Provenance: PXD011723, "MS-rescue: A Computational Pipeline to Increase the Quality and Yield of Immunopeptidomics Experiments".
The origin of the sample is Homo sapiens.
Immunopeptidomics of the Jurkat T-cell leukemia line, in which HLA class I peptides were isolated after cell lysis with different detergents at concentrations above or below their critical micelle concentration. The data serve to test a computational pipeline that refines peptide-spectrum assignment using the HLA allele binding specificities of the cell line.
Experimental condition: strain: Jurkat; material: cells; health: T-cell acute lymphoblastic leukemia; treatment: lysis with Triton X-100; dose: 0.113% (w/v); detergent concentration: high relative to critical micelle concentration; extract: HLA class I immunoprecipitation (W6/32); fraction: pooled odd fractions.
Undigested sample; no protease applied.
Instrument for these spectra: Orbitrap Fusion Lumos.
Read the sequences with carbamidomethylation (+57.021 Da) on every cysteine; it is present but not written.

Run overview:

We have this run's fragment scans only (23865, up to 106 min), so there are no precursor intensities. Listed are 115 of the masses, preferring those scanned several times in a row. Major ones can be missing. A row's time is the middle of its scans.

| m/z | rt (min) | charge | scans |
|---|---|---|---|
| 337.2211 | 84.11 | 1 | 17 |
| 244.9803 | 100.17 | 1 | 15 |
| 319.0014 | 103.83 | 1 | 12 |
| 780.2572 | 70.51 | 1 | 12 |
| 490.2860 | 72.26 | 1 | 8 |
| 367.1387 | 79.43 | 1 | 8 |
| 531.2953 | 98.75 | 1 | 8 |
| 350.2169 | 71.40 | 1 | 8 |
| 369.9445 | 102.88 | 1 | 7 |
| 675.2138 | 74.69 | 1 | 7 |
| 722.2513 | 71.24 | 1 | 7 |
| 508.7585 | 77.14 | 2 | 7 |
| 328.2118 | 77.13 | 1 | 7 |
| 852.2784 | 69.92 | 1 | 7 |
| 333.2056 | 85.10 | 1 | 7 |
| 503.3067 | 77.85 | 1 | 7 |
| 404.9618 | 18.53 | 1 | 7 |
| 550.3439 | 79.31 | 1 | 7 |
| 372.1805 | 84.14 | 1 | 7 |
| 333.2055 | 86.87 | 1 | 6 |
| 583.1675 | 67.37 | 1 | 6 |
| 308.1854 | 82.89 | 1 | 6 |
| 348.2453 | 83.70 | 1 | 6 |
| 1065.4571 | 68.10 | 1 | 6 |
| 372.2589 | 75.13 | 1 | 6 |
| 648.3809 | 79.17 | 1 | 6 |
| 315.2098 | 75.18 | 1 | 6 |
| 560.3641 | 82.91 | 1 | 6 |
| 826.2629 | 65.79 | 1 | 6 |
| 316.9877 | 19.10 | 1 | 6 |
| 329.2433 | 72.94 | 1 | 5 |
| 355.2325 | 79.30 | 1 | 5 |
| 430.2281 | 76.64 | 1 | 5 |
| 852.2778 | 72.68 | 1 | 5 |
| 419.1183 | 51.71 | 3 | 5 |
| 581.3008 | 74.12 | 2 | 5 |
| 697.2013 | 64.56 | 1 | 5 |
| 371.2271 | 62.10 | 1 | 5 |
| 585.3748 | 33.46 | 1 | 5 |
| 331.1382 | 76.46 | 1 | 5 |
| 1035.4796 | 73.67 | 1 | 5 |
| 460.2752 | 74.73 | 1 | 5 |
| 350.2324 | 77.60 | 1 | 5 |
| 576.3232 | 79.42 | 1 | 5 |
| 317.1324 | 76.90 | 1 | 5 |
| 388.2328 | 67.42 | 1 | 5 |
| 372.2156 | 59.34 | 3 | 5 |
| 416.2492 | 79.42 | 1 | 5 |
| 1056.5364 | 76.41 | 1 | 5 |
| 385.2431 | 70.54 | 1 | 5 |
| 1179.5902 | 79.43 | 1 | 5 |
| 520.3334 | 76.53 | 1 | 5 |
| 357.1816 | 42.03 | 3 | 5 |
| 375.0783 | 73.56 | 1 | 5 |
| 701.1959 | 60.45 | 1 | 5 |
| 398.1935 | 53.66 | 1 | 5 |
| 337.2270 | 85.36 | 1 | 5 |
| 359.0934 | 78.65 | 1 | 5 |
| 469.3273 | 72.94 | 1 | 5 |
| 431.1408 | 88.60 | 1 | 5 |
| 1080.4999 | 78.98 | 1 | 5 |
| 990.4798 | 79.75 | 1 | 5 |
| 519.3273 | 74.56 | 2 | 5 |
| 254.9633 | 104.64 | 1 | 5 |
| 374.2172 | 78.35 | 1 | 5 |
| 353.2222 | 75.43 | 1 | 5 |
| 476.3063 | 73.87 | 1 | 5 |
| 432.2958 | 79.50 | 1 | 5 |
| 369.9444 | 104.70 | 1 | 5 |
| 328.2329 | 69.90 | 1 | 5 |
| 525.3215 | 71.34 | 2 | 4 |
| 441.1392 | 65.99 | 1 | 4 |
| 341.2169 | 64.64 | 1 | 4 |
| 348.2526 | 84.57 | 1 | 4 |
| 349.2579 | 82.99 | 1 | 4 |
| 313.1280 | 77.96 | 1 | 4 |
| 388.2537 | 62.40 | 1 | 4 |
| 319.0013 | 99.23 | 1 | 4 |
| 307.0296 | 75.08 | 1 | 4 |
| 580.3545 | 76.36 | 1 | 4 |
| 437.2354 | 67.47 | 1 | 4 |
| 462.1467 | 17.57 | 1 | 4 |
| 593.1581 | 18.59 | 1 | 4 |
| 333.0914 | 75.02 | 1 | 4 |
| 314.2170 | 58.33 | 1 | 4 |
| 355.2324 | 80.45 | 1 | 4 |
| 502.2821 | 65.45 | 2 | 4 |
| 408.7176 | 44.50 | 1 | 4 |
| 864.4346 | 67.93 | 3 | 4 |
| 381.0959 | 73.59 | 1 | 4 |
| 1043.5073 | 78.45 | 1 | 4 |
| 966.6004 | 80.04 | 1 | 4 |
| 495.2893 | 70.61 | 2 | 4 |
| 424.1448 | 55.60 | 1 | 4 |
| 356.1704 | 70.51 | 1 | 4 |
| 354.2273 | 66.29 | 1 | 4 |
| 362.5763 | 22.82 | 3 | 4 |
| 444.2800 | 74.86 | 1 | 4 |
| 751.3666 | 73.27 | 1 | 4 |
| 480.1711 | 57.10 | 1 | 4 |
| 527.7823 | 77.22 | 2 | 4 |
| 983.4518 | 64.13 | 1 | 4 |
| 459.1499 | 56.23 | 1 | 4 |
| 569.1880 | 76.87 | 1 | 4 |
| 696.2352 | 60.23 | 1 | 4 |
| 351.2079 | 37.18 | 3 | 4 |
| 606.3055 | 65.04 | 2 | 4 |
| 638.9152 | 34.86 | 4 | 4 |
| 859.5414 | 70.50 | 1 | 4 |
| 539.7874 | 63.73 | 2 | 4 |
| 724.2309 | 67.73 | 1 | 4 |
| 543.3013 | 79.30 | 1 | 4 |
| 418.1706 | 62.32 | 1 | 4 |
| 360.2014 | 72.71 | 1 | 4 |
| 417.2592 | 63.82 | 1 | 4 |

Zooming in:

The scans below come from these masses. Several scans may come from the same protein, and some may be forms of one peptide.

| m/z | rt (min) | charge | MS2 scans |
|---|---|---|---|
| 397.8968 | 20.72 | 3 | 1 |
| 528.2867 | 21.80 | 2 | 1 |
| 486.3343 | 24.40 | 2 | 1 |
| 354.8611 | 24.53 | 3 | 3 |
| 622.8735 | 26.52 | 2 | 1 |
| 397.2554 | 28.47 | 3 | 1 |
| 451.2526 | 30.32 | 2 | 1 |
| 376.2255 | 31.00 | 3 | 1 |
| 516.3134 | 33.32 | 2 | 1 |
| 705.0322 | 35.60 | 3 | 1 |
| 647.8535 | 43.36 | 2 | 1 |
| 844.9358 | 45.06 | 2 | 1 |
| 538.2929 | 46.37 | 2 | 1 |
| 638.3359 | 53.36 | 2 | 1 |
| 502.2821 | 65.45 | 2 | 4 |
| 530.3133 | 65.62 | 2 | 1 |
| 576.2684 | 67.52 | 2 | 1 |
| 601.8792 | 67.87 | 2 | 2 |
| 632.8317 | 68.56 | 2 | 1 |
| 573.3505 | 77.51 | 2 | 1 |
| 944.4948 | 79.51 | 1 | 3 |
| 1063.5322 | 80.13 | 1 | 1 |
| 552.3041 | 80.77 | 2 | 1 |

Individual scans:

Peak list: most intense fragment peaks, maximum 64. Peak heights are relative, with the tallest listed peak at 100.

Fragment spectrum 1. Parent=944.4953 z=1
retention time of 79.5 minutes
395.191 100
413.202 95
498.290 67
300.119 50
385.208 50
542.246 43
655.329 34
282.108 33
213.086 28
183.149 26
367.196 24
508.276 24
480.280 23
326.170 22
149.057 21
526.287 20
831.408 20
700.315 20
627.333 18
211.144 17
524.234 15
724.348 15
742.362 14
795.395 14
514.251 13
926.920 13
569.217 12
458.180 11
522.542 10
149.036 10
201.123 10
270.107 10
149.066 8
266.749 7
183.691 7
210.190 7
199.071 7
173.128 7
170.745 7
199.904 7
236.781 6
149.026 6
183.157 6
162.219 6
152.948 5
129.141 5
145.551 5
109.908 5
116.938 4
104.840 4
Candidate peptides:
1. LPDSIESAL, 99%
Peak labels: b4-H2O at 395.191, b4 at 413.202, a5 at 498.290, internal PDS at 300.119, a4 at 385.208, internal PDSIE at 542.246, b6 at 655.329, internal PDS-H2O at 282.108, internal PD at 213.086, a2 at 183.149, b5-H2O at 508.276, b3 at 326.170, b5 at 526.287, y8 at 831.408, a6 at 627.333, b2 at 211.144, b7-H2O at 724.348, b7 at 742.362, internal SI at 201.123, internal SI-CO at 173.128

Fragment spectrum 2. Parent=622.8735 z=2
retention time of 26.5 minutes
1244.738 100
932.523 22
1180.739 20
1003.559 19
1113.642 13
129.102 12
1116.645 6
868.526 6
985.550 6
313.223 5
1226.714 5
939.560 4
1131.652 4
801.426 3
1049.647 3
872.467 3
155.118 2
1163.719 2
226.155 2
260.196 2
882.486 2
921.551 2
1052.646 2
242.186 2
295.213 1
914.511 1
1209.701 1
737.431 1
Candidate peptides:
1. KLAPAM[Oxidation]KTQKL, 99%
Peak labels: precursor at 1244.738, y8 at 932.523, y9 at 1003.559, b10 at 1113.642, y10 at 1116.645, y8-CH4SO at 868.526, b9 at 985.550, b3 at 313.223, y9-CH4SO at 939.560, b10-CH4SO at 1049.647, y2 at 260.196, b9-CH4SO at 921.551, y10-CH4SO at 1052.646, b2 at 242.186, b3-H2O at 295.213, y8-H2O at 914.511

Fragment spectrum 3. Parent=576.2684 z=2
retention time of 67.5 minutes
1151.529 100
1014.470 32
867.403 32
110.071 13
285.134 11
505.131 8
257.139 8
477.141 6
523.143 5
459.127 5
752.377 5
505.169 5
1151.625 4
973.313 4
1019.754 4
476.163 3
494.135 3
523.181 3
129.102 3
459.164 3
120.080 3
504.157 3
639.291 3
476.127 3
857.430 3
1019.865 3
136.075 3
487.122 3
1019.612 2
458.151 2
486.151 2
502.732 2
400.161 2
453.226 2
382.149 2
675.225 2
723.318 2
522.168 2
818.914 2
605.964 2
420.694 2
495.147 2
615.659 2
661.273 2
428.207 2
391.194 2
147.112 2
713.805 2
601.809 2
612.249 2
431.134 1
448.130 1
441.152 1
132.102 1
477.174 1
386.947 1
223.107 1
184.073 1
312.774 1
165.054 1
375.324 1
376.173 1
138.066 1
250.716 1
Candidate peptides:
1. HFDLADRMF, 99%
Peak labels: precursor at 1151.529, y8 at 1014.470, y7 at 867.403, immonium H at 110.071, b2 at 285.134, a2 at 257.139, y6 at 752.377, immonium F at 120.080, y5 at 639.291, b3 at 400.161, y3 at 453.226, b3-H2O at 382.149, b7(2+) at 428.207

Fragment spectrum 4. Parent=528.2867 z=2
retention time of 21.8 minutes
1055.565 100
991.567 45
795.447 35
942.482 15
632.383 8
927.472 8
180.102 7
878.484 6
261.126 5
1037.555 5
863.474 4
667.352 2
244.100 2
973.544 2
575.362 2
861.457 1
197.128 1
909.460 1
Candidate peptides:
1. LM[Oxidation]YGGSKRK, 99%
Peak labels: precursor at 1055.565, y7 at 795.447, y8 at 942.482, y6 at 632.383, y8-CH4SO at 878.484, b2 at 261.126, y5 at 575.362, b2-CH4SO at 197.128, b8 at 909.460

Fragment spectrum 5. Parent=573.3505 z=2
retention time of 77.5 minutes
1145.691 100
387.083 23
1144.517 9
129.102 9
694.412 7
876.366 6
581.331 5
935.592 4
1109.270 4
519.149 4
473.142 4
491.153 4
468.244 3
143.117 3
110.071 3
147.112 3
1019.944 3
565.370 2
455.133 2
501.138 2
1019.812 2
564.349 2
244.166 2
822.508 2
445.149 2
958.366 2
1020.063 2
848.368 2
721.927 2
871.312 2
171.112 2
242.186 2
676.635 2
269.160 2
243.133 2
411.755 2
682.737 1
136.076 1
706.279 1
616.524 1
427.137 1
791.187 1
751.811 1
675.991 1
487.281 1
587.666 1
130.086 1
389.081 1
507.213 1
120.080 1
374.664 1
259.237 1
Candidate peptides:
1. [Gln->pyro-Glu]-QVLKIIASYK, 90%
Peak labels: precursor at 1145.691, y1-H2O at 129.102, y6 at 694.412, y5 at 581.331, y8 at 935.592, y4 at 468.244, y1 at 147.112, b5 at 565.370, precursor-H2O(2+) at 564.349, y7 at 822.508, y7(2+) at 411.755, immonium Y at 136.076, y1-NH3 at 130.086

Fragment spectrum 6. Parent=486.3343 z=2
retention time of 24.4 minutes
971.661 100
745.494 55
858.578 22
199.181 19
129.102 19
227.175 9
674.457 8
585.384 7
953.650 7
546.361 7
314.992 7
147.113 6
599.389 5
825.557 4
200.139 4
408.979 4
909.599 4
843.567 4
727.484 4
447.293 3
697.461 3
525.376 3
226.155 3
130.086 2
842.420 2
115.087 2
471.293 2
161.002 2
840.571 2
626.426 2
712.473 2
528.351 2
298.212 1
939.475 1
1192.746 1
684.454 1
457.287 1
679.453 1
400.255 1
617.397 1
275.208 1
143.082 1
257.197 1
Candidate peptides:
1. IIAKVTAKK, 99%
Peak labels: precursor at 971.661, y7 at 745.494, y8 at 858.578, a2 at 199.181, y1-H2O at 129.102, b2 at 227.175, y6 at 674.457, y5 at 546.361, y1 at 147.113, b8 at 825.557, internal AK at 200.139, y7-H2O at 727.484, y4 at 447.293, b7 at 697.461, b5 at 525.376, y1-NH3 at 130.086, y8-H2O at 840.571, b6 at 626.426, y5-H2O at 528.351, b3 at 298.212, b7-H2O at 679.453, internal AKVT at 400.255, y2 at 275.208, y2-H2O at 257.197

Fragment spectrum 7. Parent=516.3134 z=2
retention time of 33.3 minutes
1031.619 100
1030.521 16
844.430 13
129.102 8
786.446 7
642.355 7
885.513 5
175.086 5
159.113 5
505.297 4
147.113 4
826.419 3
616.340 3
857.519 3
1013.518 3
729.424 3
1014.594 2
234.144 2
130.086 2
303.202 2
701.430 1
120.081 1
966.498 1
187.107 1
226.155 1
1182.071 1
Candidate peptides: not identified

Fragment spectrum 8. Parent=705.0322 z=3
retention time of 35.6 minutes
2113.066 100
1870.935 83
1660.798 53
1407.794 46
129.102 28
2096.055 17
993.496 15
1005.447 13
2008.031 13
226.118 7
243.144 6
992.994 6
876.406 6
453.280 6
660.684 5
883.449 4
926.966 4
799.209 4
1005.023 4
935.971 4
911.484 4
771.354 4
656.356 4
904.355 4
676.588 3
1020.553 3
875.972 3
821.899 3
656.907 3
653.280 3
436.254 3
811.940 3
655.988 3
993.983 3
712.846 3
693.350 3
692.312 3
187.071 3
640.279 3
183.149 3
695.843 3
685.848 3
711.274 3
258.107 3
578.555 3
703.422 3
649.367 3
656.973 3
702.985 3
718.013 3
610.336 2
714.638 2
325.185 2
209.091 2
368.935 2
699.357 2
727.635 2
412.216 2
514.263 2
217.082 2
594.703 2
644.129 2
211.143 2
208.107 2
Candidate peptides:
1. KNPLPSKETIEQEKQAGES, 99%
Peak labels: precursor at 2113.066, y17 at 1870.935, y15 at 1660.798, y9 at 1005.447, b18 at 2008.031, b2-NH3 at 226.118, b2 at 243.144, y18(2+) at 992.994, y8 at 876.406, b4 at 453.280, y17-H2O(2+) at 926.966, y17(2+) at 935.971, b16(2+) at 911.484, internal PSKETI at 656.356, b15(2+) at 875.972, y15-H2O(2+) at 821.899, b4-NH3 at 436.254, b14(2+) at 811.940, internal GE at 187.071, internal PL-CO at 183.149, internal EQ at 258.107, b11-H2O(2+) at 610.336, internal NPL at 325.185, precursor-NH3(3+) at 699.357, internal QEKQ at 514.263, y2-H2O at 217.082, internal PL at 211.143

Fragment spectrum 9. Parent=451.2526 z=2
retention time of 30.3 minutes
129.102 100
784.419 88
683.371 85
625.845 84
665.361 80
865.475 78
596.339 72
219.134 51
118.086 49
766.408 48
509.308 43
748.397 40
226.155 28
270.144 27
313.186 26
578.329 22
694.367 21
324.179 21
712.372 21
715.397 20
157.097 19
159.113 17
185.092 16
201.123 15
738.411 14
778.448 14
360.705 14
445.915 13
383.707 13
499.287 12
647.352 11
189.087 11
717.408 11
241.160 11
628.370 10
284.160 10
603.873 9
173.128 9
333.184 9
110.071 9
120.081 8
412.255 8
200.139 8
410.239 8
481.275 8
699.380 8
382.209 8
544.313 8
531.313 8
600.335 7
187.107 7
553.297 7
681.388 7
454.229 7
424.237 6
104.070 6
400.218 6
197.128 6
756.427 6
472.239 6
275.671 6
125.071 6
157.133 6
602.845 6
Candidate peptides:
1. SPKPVSSTV, 99%
Peak labels: b8 at 784.419, b7 at 683.371, b7-H2O at 665.361, b6 at 596.339, y2 at 219.134, y1 at 118.086, b8-H2O at 766.408, b5 at 509.308, internal PK at 226.155, b3 at 313.186, b6-H2O at 578.329, a2 at 157.097, internal VS-CO at 159.113, b2 at 185.092, y2-H2O at 201.123, b8-H2O(2+) at 383.707, internal ST at 189.087, y7 at 717.408, internal PVS at 284.160, b7-H2O(2+) at 333.184, internal KPVS at 412.255, b4 at 410.239, internal VS at 187.107, internal PV at 197.128, a8 at 756.427, internal PVSST at 472.239

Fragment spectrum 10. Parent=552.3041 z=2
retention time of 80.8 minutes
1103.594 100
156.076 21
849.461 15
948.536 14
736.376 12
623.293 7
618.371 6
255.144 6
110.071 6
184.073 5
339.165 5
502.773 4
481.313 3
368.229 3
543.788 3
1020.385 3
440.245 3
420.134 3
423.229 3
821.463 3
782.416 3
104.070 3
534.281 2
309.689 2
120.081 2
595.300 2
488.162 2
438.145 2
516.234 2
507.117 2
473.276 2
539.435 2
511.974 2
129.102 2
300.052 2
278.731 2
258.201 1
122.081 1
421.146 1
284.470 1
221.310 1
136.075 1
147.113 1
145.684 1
Candidate peptides:
1. [Gln->pyro-Glu]-QLNFHLIVH, 99%
Peak labels: precursor at 1103.594, y1 at 156.076, b7 at 849.461, b8 at 948.536, b6 at 736.376, b5 at 623.293, y5 at 618.371, y2 at 255.144, immonium H at 110.071, b3 at 339.165, y4 at 481.313, y3 at 368.229, precursor-NH3(2+) at 543.788, y7(2+) at 440.245, a7 at 821.463, y5(2+) at 309.689, immonium F at 120.081, a5 at 595.300

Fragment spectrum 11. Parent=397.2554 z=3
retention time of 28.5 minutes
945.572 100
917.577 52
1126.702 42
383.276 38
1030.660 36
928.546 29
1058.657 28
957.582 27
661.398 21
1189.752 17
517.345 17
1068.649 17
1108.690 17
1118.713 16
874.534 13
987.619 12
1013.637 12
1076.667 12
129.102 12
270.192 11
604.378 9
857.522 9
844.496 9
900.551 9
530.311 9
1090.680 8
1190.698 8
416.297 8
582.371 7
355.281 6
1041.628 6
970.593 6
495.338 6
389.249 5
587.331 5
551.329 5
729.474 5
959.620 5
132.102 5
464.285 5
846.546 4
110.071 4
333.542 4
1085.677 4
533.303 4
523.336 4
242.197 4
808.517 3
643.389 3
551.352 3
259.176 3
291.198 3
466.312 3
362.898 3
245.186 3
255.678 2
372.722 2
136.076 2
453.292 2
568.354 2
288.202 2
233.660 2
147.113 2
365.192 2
Candidate peptides:
1. APRKKLNHLL, 99%
Peak labels: b8 at 945.572, a8 at 917.577, a9 at 1030.660, b8-NH3 at 928.546, b9 at 1058.657, precursor at 1189.752, y9 at 1118.713, b9-NH3 at 1041.628, y1 at 132.102, b8-H2O(2+) at 464.285, immonium H at 110.071, b7 at 808.517, y9-NH3(2+) at 551.352, b5(2+) at 291.198, y2 at 245.186, b4 at 453.292, internal LNH at 365.192

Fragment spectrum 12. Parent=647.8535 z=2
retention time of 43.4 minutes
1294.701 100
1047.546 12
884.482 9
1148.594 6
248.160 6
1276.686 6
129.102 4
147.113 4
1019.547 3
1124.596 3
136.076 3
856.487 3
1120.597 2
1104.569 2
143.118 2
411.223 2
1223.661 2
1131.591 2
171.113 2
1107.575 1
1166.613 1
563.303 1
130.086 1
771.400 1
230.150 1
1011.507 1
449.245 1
Candidate peptides:
1. AVLDRESLYTK, 99%
Peak labels: precursor at 1294.701, b9 at 1047.546, b8 at 884.482, b10 at 1148.594, y2 at 248.160, y1-H2O at 129.102, y1 at 147.113, a9 at 1019.547, y9 at 1124.596, immonium Y at 136.076, a8 at 856.487, a10 at 1120.597, a2 at 143.118, y3 at 411.223, y10 at 1223.661, b2 at 171.113, y9-NH3 at 1107.575, y1-NH3 at 130.086, b7 at 771.400, y2-H2O at 230.150, y8 at 1011.507

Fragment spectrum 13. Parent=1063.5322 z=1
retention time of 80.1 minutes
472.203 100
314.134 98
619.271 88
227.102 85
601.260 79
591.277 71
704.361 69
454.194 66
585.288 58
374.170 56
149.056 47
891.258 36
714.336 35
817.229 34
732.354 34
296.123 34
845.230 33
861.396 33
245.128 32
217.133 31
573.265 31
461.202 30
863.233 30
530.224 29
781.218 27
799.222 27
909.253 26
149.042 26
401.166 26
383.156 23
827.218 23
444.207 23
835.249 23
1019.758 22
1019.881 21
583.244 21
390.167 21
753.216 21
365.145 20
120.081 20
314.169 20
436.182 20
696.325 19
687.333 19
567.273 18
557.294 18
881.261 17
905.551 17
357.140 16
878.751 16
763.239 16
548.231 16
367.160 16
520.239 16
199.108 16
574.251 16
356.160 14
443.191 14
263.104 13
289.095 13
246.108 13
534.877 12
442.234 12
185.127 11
Candidate peptides:
1. FPESSAIEAL, 99%
Peak labels: internal PESSA at 472.203, internal PES at 314.134, b6 at 619.271, b6-H2O at 601.260, a6 at 591.277, a7 at 704.361, internal PESSAI at 585.288, b3 at 374.170, b7 at 732.354, internal PES-H2O at 296.123, b8 at 861.396, b2 at 245.128, a2 at 217.133, b4 at 461.202, b5-H2O at 530.224, internal PESS at 401.166, immonium F at 120.081, y3-H2O at 314.169, b5 at 548.231, a5 at 520.239, internal SSA at 246.108, y2-H2O at 185.127

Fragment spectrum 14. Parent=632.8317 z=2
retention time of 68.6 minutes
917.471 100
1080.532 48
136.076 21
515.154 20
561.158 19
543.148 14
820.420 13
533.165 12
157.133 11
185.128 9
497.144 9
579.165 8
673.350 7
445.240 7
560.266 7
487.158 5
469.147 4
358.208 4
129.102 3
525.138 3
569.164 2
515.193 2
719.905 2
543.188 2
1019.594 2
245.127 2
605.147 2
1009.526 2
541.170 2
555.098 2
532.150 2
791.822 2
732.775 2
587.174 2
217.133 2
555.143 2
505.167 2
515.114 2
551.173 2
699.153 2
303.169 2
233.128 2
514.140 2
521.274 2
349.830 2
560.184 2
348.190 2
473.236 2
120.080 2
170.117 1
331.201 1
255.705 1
Candidate peptides:
1. AIYPFLDSPNK, 99%
Peak labels: y8 at 917.471, y9 at 1080.532, immonium Y at 136.076, b7 at 820.420, a2 at 157.133, b2 at 185.128, y6 at 673.350, b4 at 445.240, y5 at 560.266, y3 at 358.208, y1-H2O at 129.102, internal PF at 245.127, internal PF-CO at 217.133, internal IYPF at 521.274, b3 at 348.190, internal PFLD at 473.236, immonium F at 120.080

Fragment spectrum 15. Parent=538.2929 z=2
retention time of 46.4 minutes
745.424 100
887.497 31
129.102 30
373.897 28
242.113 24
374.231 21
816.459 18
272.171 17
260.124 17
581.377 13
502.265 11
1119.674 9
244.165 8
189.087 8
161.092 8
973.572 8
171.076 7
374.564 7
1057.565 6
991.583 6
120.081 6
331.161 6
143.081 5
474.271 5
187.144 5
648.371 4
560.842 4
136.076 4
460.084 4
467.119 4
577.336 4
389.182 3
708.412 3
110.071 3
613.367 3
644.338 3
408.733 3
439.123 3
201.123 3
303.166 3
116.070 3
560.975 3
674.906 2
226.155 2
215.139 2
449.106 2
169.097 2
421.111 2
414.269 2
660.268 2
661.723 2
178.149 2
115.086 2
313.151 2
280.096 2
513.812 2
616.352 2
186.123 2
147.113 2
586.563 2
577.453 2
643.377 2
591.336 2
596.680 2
Candidate peptides:
1. STAAPAYGLPK, 99%
Peak labels: y7 at 745.424, y9 at 887.497, y1-H2O at 129.102, b3-H2O at 242.113, y8 at 816.459, b3 at 260.124, internal PAYGL at 502.265, y2 at 244.165, b2 at 189.087, a2 at 161.092, b2-H2O at 171.076, b4 at 331.161, internal AA at 143.081, y6 at 648.371, immonium Y at 136.076, y5 at 577.336, internal PAYG at 389.182, y8(2+) at 408.733, a4 at 303.166, y2-H2O at 226.155, internal AP at 169.097, y4 at 414.269, internal AA-CO at 115.086, b4-H2O at 313.151, y1 at 147.113

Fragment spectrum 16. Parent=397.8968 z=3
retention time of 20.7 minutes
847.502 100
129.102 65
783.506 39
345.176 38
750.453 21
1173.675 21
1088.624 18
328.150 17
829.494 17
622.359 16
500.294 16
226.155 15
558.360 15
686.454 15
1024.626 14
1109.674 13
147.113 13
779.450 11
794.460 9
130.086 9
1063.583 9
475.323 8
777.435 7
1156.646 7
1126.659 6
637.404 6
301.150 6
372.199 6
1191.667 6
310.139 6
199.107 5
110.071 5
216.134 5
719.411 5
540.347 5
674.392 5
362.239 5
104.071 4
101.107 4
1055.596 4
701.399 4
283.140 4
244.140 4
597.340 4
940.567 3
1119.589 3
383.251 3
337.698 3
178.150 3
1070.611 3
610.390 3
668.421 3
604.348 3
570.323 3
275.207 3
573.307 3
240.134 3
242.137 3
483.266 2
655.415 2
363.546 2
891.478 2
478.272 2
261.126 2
Candidate peptides:
1. KTDPKM[Oxidation]LSKK, 99%
Peak labels: y7 at 847.502, y1-H2O at 129.102, y7-CH4SO at 783.506, b3 at 345.176, y6 at 750.453, b3-NH3 at 328.150, y7-H2O at 829.494, y5 at 622.359, y5-CH4SO at 558.360, y6-CH4SO at 686.454, y1 at 147.113, y1-NH3 at 130.086, y9 at 1063.583, y4 at 475.323, precursor at 1191.667, y3 at 362.239, a1 at 101.107, internal PKM[Oxidation]LSK at 701.399, y5-H2O at 604.348, b5 at 570.323, y2 at 275.207, internal PKM[Oxidation]LS at 573.307

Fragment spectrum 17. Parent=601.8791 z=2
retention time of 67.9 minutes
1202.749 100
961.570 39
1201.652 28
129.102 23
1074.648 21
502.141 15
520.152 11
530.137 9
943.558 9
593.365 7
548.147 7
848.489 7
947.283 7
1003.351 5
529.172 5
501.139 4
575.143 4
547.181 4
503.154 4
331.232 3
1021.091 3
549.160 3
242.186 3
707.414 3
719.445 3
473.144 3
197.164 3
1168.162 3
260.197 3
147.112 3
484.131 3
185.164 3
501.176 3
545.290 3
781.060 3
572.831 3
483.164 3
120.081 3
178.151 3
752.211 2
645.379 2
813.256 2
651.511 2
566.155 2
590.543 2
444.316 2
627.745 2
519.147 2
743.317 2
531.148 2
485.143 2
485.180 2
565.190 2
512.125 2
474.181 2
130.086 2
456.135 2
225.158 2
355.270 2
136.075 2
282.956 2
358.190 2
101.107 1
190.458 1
Candidate peptides:
1. KLLEFQLALK, 99%
Peak labels: precursor at 1202.749, y8 at 961.570, y1-H2O at 129.102, y9 at 1074.648, b8 at 943.558, precursor-NH3(2+) at 593.365, y7 at 848.489, y3 at 331.232, b2 at 242.186, y6 at 719.445, y2 at 260.197, y1 at 147.112, immonium F at 120.081, y4 at 444.316, y1-NH3 at 130.086, b2-NH3 at 225.158, b3 at 355.270, a1 at 101.107

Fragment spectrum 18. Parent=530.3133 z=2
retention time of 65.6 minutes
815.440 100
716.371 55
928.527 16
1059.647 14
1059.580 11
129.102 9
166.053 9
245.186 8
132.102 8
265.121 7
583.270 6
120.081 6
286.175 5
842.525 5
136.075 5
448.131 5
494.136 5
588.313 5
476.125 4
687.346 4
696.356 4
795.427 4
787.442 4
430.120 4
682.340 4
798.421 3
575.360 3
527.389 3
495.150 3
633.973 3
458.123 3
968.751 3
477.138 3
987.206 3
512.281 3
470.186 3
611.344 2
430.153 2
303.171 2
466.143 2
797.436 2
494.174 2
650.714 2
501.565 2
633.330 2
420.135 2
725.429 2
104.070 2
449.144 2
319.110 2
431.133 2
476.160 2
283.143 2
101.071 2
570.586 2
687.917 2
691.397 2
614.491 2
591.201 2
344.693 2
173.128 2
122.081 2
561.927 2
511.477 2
Candidate peptides:
1. KPQSFQVIL, 85%
2. none of these, 15%
Peak labels: b7 at 815.440, b6 at 716.371, b8 at 928.527, y2 at 245.186, y1 at 132.102, immonium F at 120.081, b5 at 588.313, internal PQSFQV at 687.346, a7 at 787.442, b7-NH3 at 798.421, b7-H2O at 797.436, immonium Q at 101.071

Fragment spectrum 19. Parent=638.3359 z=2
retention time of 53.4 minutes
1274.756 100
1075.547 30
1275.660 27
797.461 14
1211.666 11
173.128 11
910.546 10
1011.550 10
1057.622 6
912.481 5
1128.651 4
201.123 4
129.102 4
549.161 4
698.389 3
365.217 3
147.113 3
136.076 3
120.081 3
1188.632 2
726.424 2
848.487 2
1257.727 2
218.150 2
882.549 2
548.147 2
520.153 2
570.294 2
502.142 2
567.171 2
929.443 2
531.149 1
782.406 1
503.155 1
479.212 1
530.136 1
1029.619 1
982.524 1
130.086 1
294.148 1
Candidate peptides:
1. SIYDVKYLM[Oxidation]K, 99%
Peak labels: y8 at 1075.547, precursor at 1275.660, y6 at 797.461, a2 at 173.128, y8-CH4SO at 1011.550, y7 at 912.481, b2 at 201.123, y1-H2O at 129.102, y5 at 698.389, y1 at 147.113, immonium Y at 136.076, y9 at 1188.632, y7-CH4SO at 848.487, y4 at 570.294, b4 at 479.212, b8 at 982.524, y1-NH3 at 130.086, y2 at 294.148

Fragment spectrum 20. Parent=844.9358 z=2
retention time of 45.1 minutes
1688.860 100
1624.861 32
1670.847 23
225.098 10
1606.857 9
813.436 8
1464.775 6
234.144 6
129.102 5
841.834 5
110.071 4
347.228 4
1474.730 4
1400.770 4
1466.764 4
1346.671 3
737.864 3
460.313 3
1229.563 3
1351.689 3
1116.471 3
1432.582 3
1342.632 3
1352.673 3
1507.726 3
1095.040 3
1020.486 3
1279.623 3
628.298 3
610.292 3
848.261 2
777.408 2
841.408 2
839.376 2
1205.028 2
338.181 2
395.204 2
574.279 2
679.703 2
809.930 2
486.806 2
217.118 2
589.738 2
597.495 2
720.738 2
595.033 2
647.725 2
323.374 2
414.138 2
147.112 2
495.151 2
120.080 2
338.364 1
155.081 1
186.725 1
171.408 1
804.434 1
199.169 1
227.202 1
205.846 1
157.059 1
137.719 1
Candidate peptides: none found

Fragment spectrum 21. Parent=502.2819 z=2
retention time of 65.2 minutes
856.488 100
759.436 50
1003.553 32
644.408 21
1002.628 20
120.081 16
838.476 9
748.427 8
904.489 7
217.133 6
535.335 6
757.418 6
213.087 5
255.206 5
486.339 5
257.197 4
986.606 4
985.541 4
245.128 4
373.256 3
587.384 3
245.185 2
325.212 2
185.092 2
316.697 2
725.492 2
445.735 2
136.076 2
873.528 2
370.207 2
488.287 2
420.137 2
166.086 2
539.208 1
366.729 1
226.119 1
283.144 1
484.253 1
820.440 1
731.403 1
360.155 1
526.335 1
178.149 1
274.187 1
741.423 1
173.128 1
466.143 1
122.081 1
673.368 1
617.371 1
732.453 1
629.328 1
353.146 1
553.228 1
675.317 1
Candidate peptides:
1. FPDGTIVRV, 99%
Peak labels: y8 at 856.488, y7 at 759.436, precursor at 1003.553, y6 at 644.408, immonium F at 120.081, y8-H2O at 838.476, a2 at 217.133, internal PD at 213.087, y4 at 486.339, b2 at 245.128, y3 at 373.256, y5 at 587.384, internal PD-CO at 185.092, b3 at 360.155, y2 at 274.187, y7-H2O at 741.423

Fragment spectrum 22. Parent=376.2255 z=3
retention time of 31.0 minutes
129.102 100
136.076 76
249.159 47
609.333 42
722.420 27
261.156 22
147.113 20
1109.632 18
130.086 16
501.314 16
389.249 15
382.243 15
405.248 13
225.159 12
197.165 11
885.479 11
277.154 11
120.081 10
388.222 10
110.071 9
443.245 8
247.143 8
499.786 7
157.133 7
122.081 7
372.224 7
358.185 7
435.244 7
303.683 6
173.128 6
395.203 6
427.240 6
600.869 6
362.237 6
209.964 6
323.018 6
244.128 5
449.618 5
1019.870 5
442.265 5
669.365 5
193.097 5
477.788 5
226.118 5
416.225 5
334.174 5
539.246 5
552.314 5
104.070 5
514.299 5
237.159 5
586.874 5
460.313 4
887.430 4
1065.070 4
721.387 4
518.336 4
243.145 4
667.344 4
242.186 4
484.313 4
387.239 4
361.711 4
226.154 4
Candidate peptides:
1. KLYLGYKNK, 99%
Peak labels: y1-H2O at 129.102, immonium Y at 136.076, internal LY-CO at 249.159, y5 at 609.333, y6 at 722.420, y2 at 261.156, y1 at 147.113, y1-NH3 at 130.086, y3 at 389.249, b3 at 405.248, b2-NH3 at 225.159, y7 at 885.479, internal LY at 277.154, b3-NH3 at 388.222, y7(2+) at 443.245, y8(2+) at 499.786, y3-NH3 at 372.224, y2-NH3 at 244.128, internal YLG at 334.174, y4 at 552.314, b6-NH3 at 721.387, b4 at 518.336, y2-H2O at 243.145, b2 at 242.186, b3-H2O at 387.239, y6(2+) at 361.711

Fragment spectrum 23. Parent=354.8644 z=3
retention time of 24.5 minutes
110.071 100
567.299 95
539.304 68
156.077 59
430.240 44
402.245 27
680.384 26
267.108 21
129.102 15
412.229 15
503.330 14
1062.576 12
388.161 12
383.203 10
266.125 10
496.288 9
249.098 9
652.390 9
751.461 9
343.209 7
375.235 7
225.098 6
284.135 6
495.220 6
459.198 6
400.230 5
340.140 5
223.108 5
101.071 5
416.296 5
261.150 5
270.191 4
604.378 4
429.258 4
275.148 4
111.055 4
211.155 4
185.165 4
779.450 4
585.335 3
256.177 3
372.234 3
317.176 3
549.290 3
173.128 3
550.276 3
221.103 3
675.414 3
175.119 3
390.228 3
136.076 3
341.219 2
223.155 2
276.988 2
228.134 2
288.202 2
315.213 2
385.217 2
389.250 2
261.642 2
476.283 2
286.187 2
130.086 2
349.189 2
Candidate peptides:
1. RVSSHLVQH, 99%
Peak labels: immonium H at 110.071, b5 at 567.299, a5 at 539.304, y1 at 156.077, b4 at 430.240, a4 at 402.245, b6 at 680.384, y2-NH3 at 267.108, b4-H2O at 412.229, precursor at 1062.576, y3 at 383.203, y2-H2O at 266.125, y4 at 496.288, a6 at 652.390, a7 at 751.461, b3 at 343.209, y2 at 284.135, immonium Q at 101.071, b5-H2O(2+) at 275.148, b7 at 779.450, b2 at 256.177, y5(2+) at 317.176, b5-H2O at 549.290, b5-NH3 at 550.276, b7(2+) at 390.228, internal LVQ at 341.219, internal VQ at 228.134, a3 at 315.213, precursor-NH3(3+) at 349.189
Likely co-fragmented peptide: HSYATSIRK/3 at m/z 354.86, with b2 at 225.098, b3 at 388.161, y3 at 416.296, b4 at 459.198, y4 at 503.330, y5 at 604.378, y6 at 675.414

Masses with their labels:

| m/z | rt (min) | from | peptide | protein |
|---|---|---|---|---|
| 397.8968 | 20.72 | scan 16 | KTDPKM[Oxidation]LSKK | ORC3 |
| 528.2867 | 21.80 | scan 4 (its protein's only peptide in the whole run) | LM[Oxidation]YGGSKRK | SLA (rests on one peptide) |
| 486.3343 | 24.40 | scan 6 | IIAKVTAKK | APOOL |
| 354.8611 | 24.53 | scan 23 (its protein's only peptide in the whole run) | RVSSHLVQH | ZKSCAN5 (rests on one peptide) |
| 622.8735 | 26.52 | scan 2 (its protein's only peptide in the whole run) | KLAPAM[Oxidation]KTQKL | PRR14L (rests on one peptide) |
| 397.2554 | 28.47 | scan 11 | APRKKLNHLL | NCAPG2 |
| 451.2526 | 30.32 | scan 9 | SPKPVSSTV | HECTD1 |
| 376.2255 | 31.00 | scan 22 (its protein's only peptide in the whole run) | KLYLGYKNK | CUL1 (rests on one peptide) |
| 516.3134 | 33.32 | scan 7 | no label | - |
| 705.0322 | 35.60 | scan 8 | KNPLPSKETIEQEKQAGES | TMSB4X |
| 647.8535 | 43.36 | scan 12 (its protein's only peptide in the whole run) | AVLDRESLYTK | CDH4 (rests on one peptide) |
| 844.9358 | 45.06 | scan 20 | no label | - |
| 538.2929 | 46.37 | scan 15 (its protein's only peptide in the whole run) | STAAPAYGLPK | STRBP (rests on one peptide) |
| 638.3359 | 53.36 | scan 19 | SIYDVKYLM[Oxidation]K | CNOT8 |
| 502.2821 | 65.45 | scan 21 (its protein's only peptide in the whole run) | FPDGTIVRV | CPAP (rests on one peptide) |
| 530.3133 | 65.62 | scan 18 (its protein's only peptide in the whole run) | KPQSFQVIL | SYMPK (rests on one peptide) |
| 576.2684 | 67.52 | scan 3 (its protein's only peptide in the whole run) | HFDLADRMF | WDFY3 (rests on one peptide) |
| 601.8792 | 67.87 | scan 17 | KLLEFQLALK | STIP1 |
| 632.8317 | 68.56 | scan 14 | AIYPFLDSPNK | BCOR |
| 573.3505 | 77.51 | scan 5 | [Gln->pyro-Glu]-QVLKIIASYK | YTHDF2 |
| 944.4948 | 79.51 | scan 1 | LPDSIESAL | HECTD1 |
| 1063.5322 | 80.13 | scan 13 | FPESSAIEAL | SON |
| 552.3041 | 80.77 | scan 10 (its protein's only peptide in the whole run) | [Gln->pyro-Glu]-QLNFHLIVH | CCNH (rests on one peptide) |

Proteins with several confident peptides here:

- Scans 1 and 9: 2 peptides of E3 ubiquitin-protein ligase HECTD1 (HECTD1, Q9ULT8). These scans cover residues 302-310 and 1345-1353 of its 2610 residues.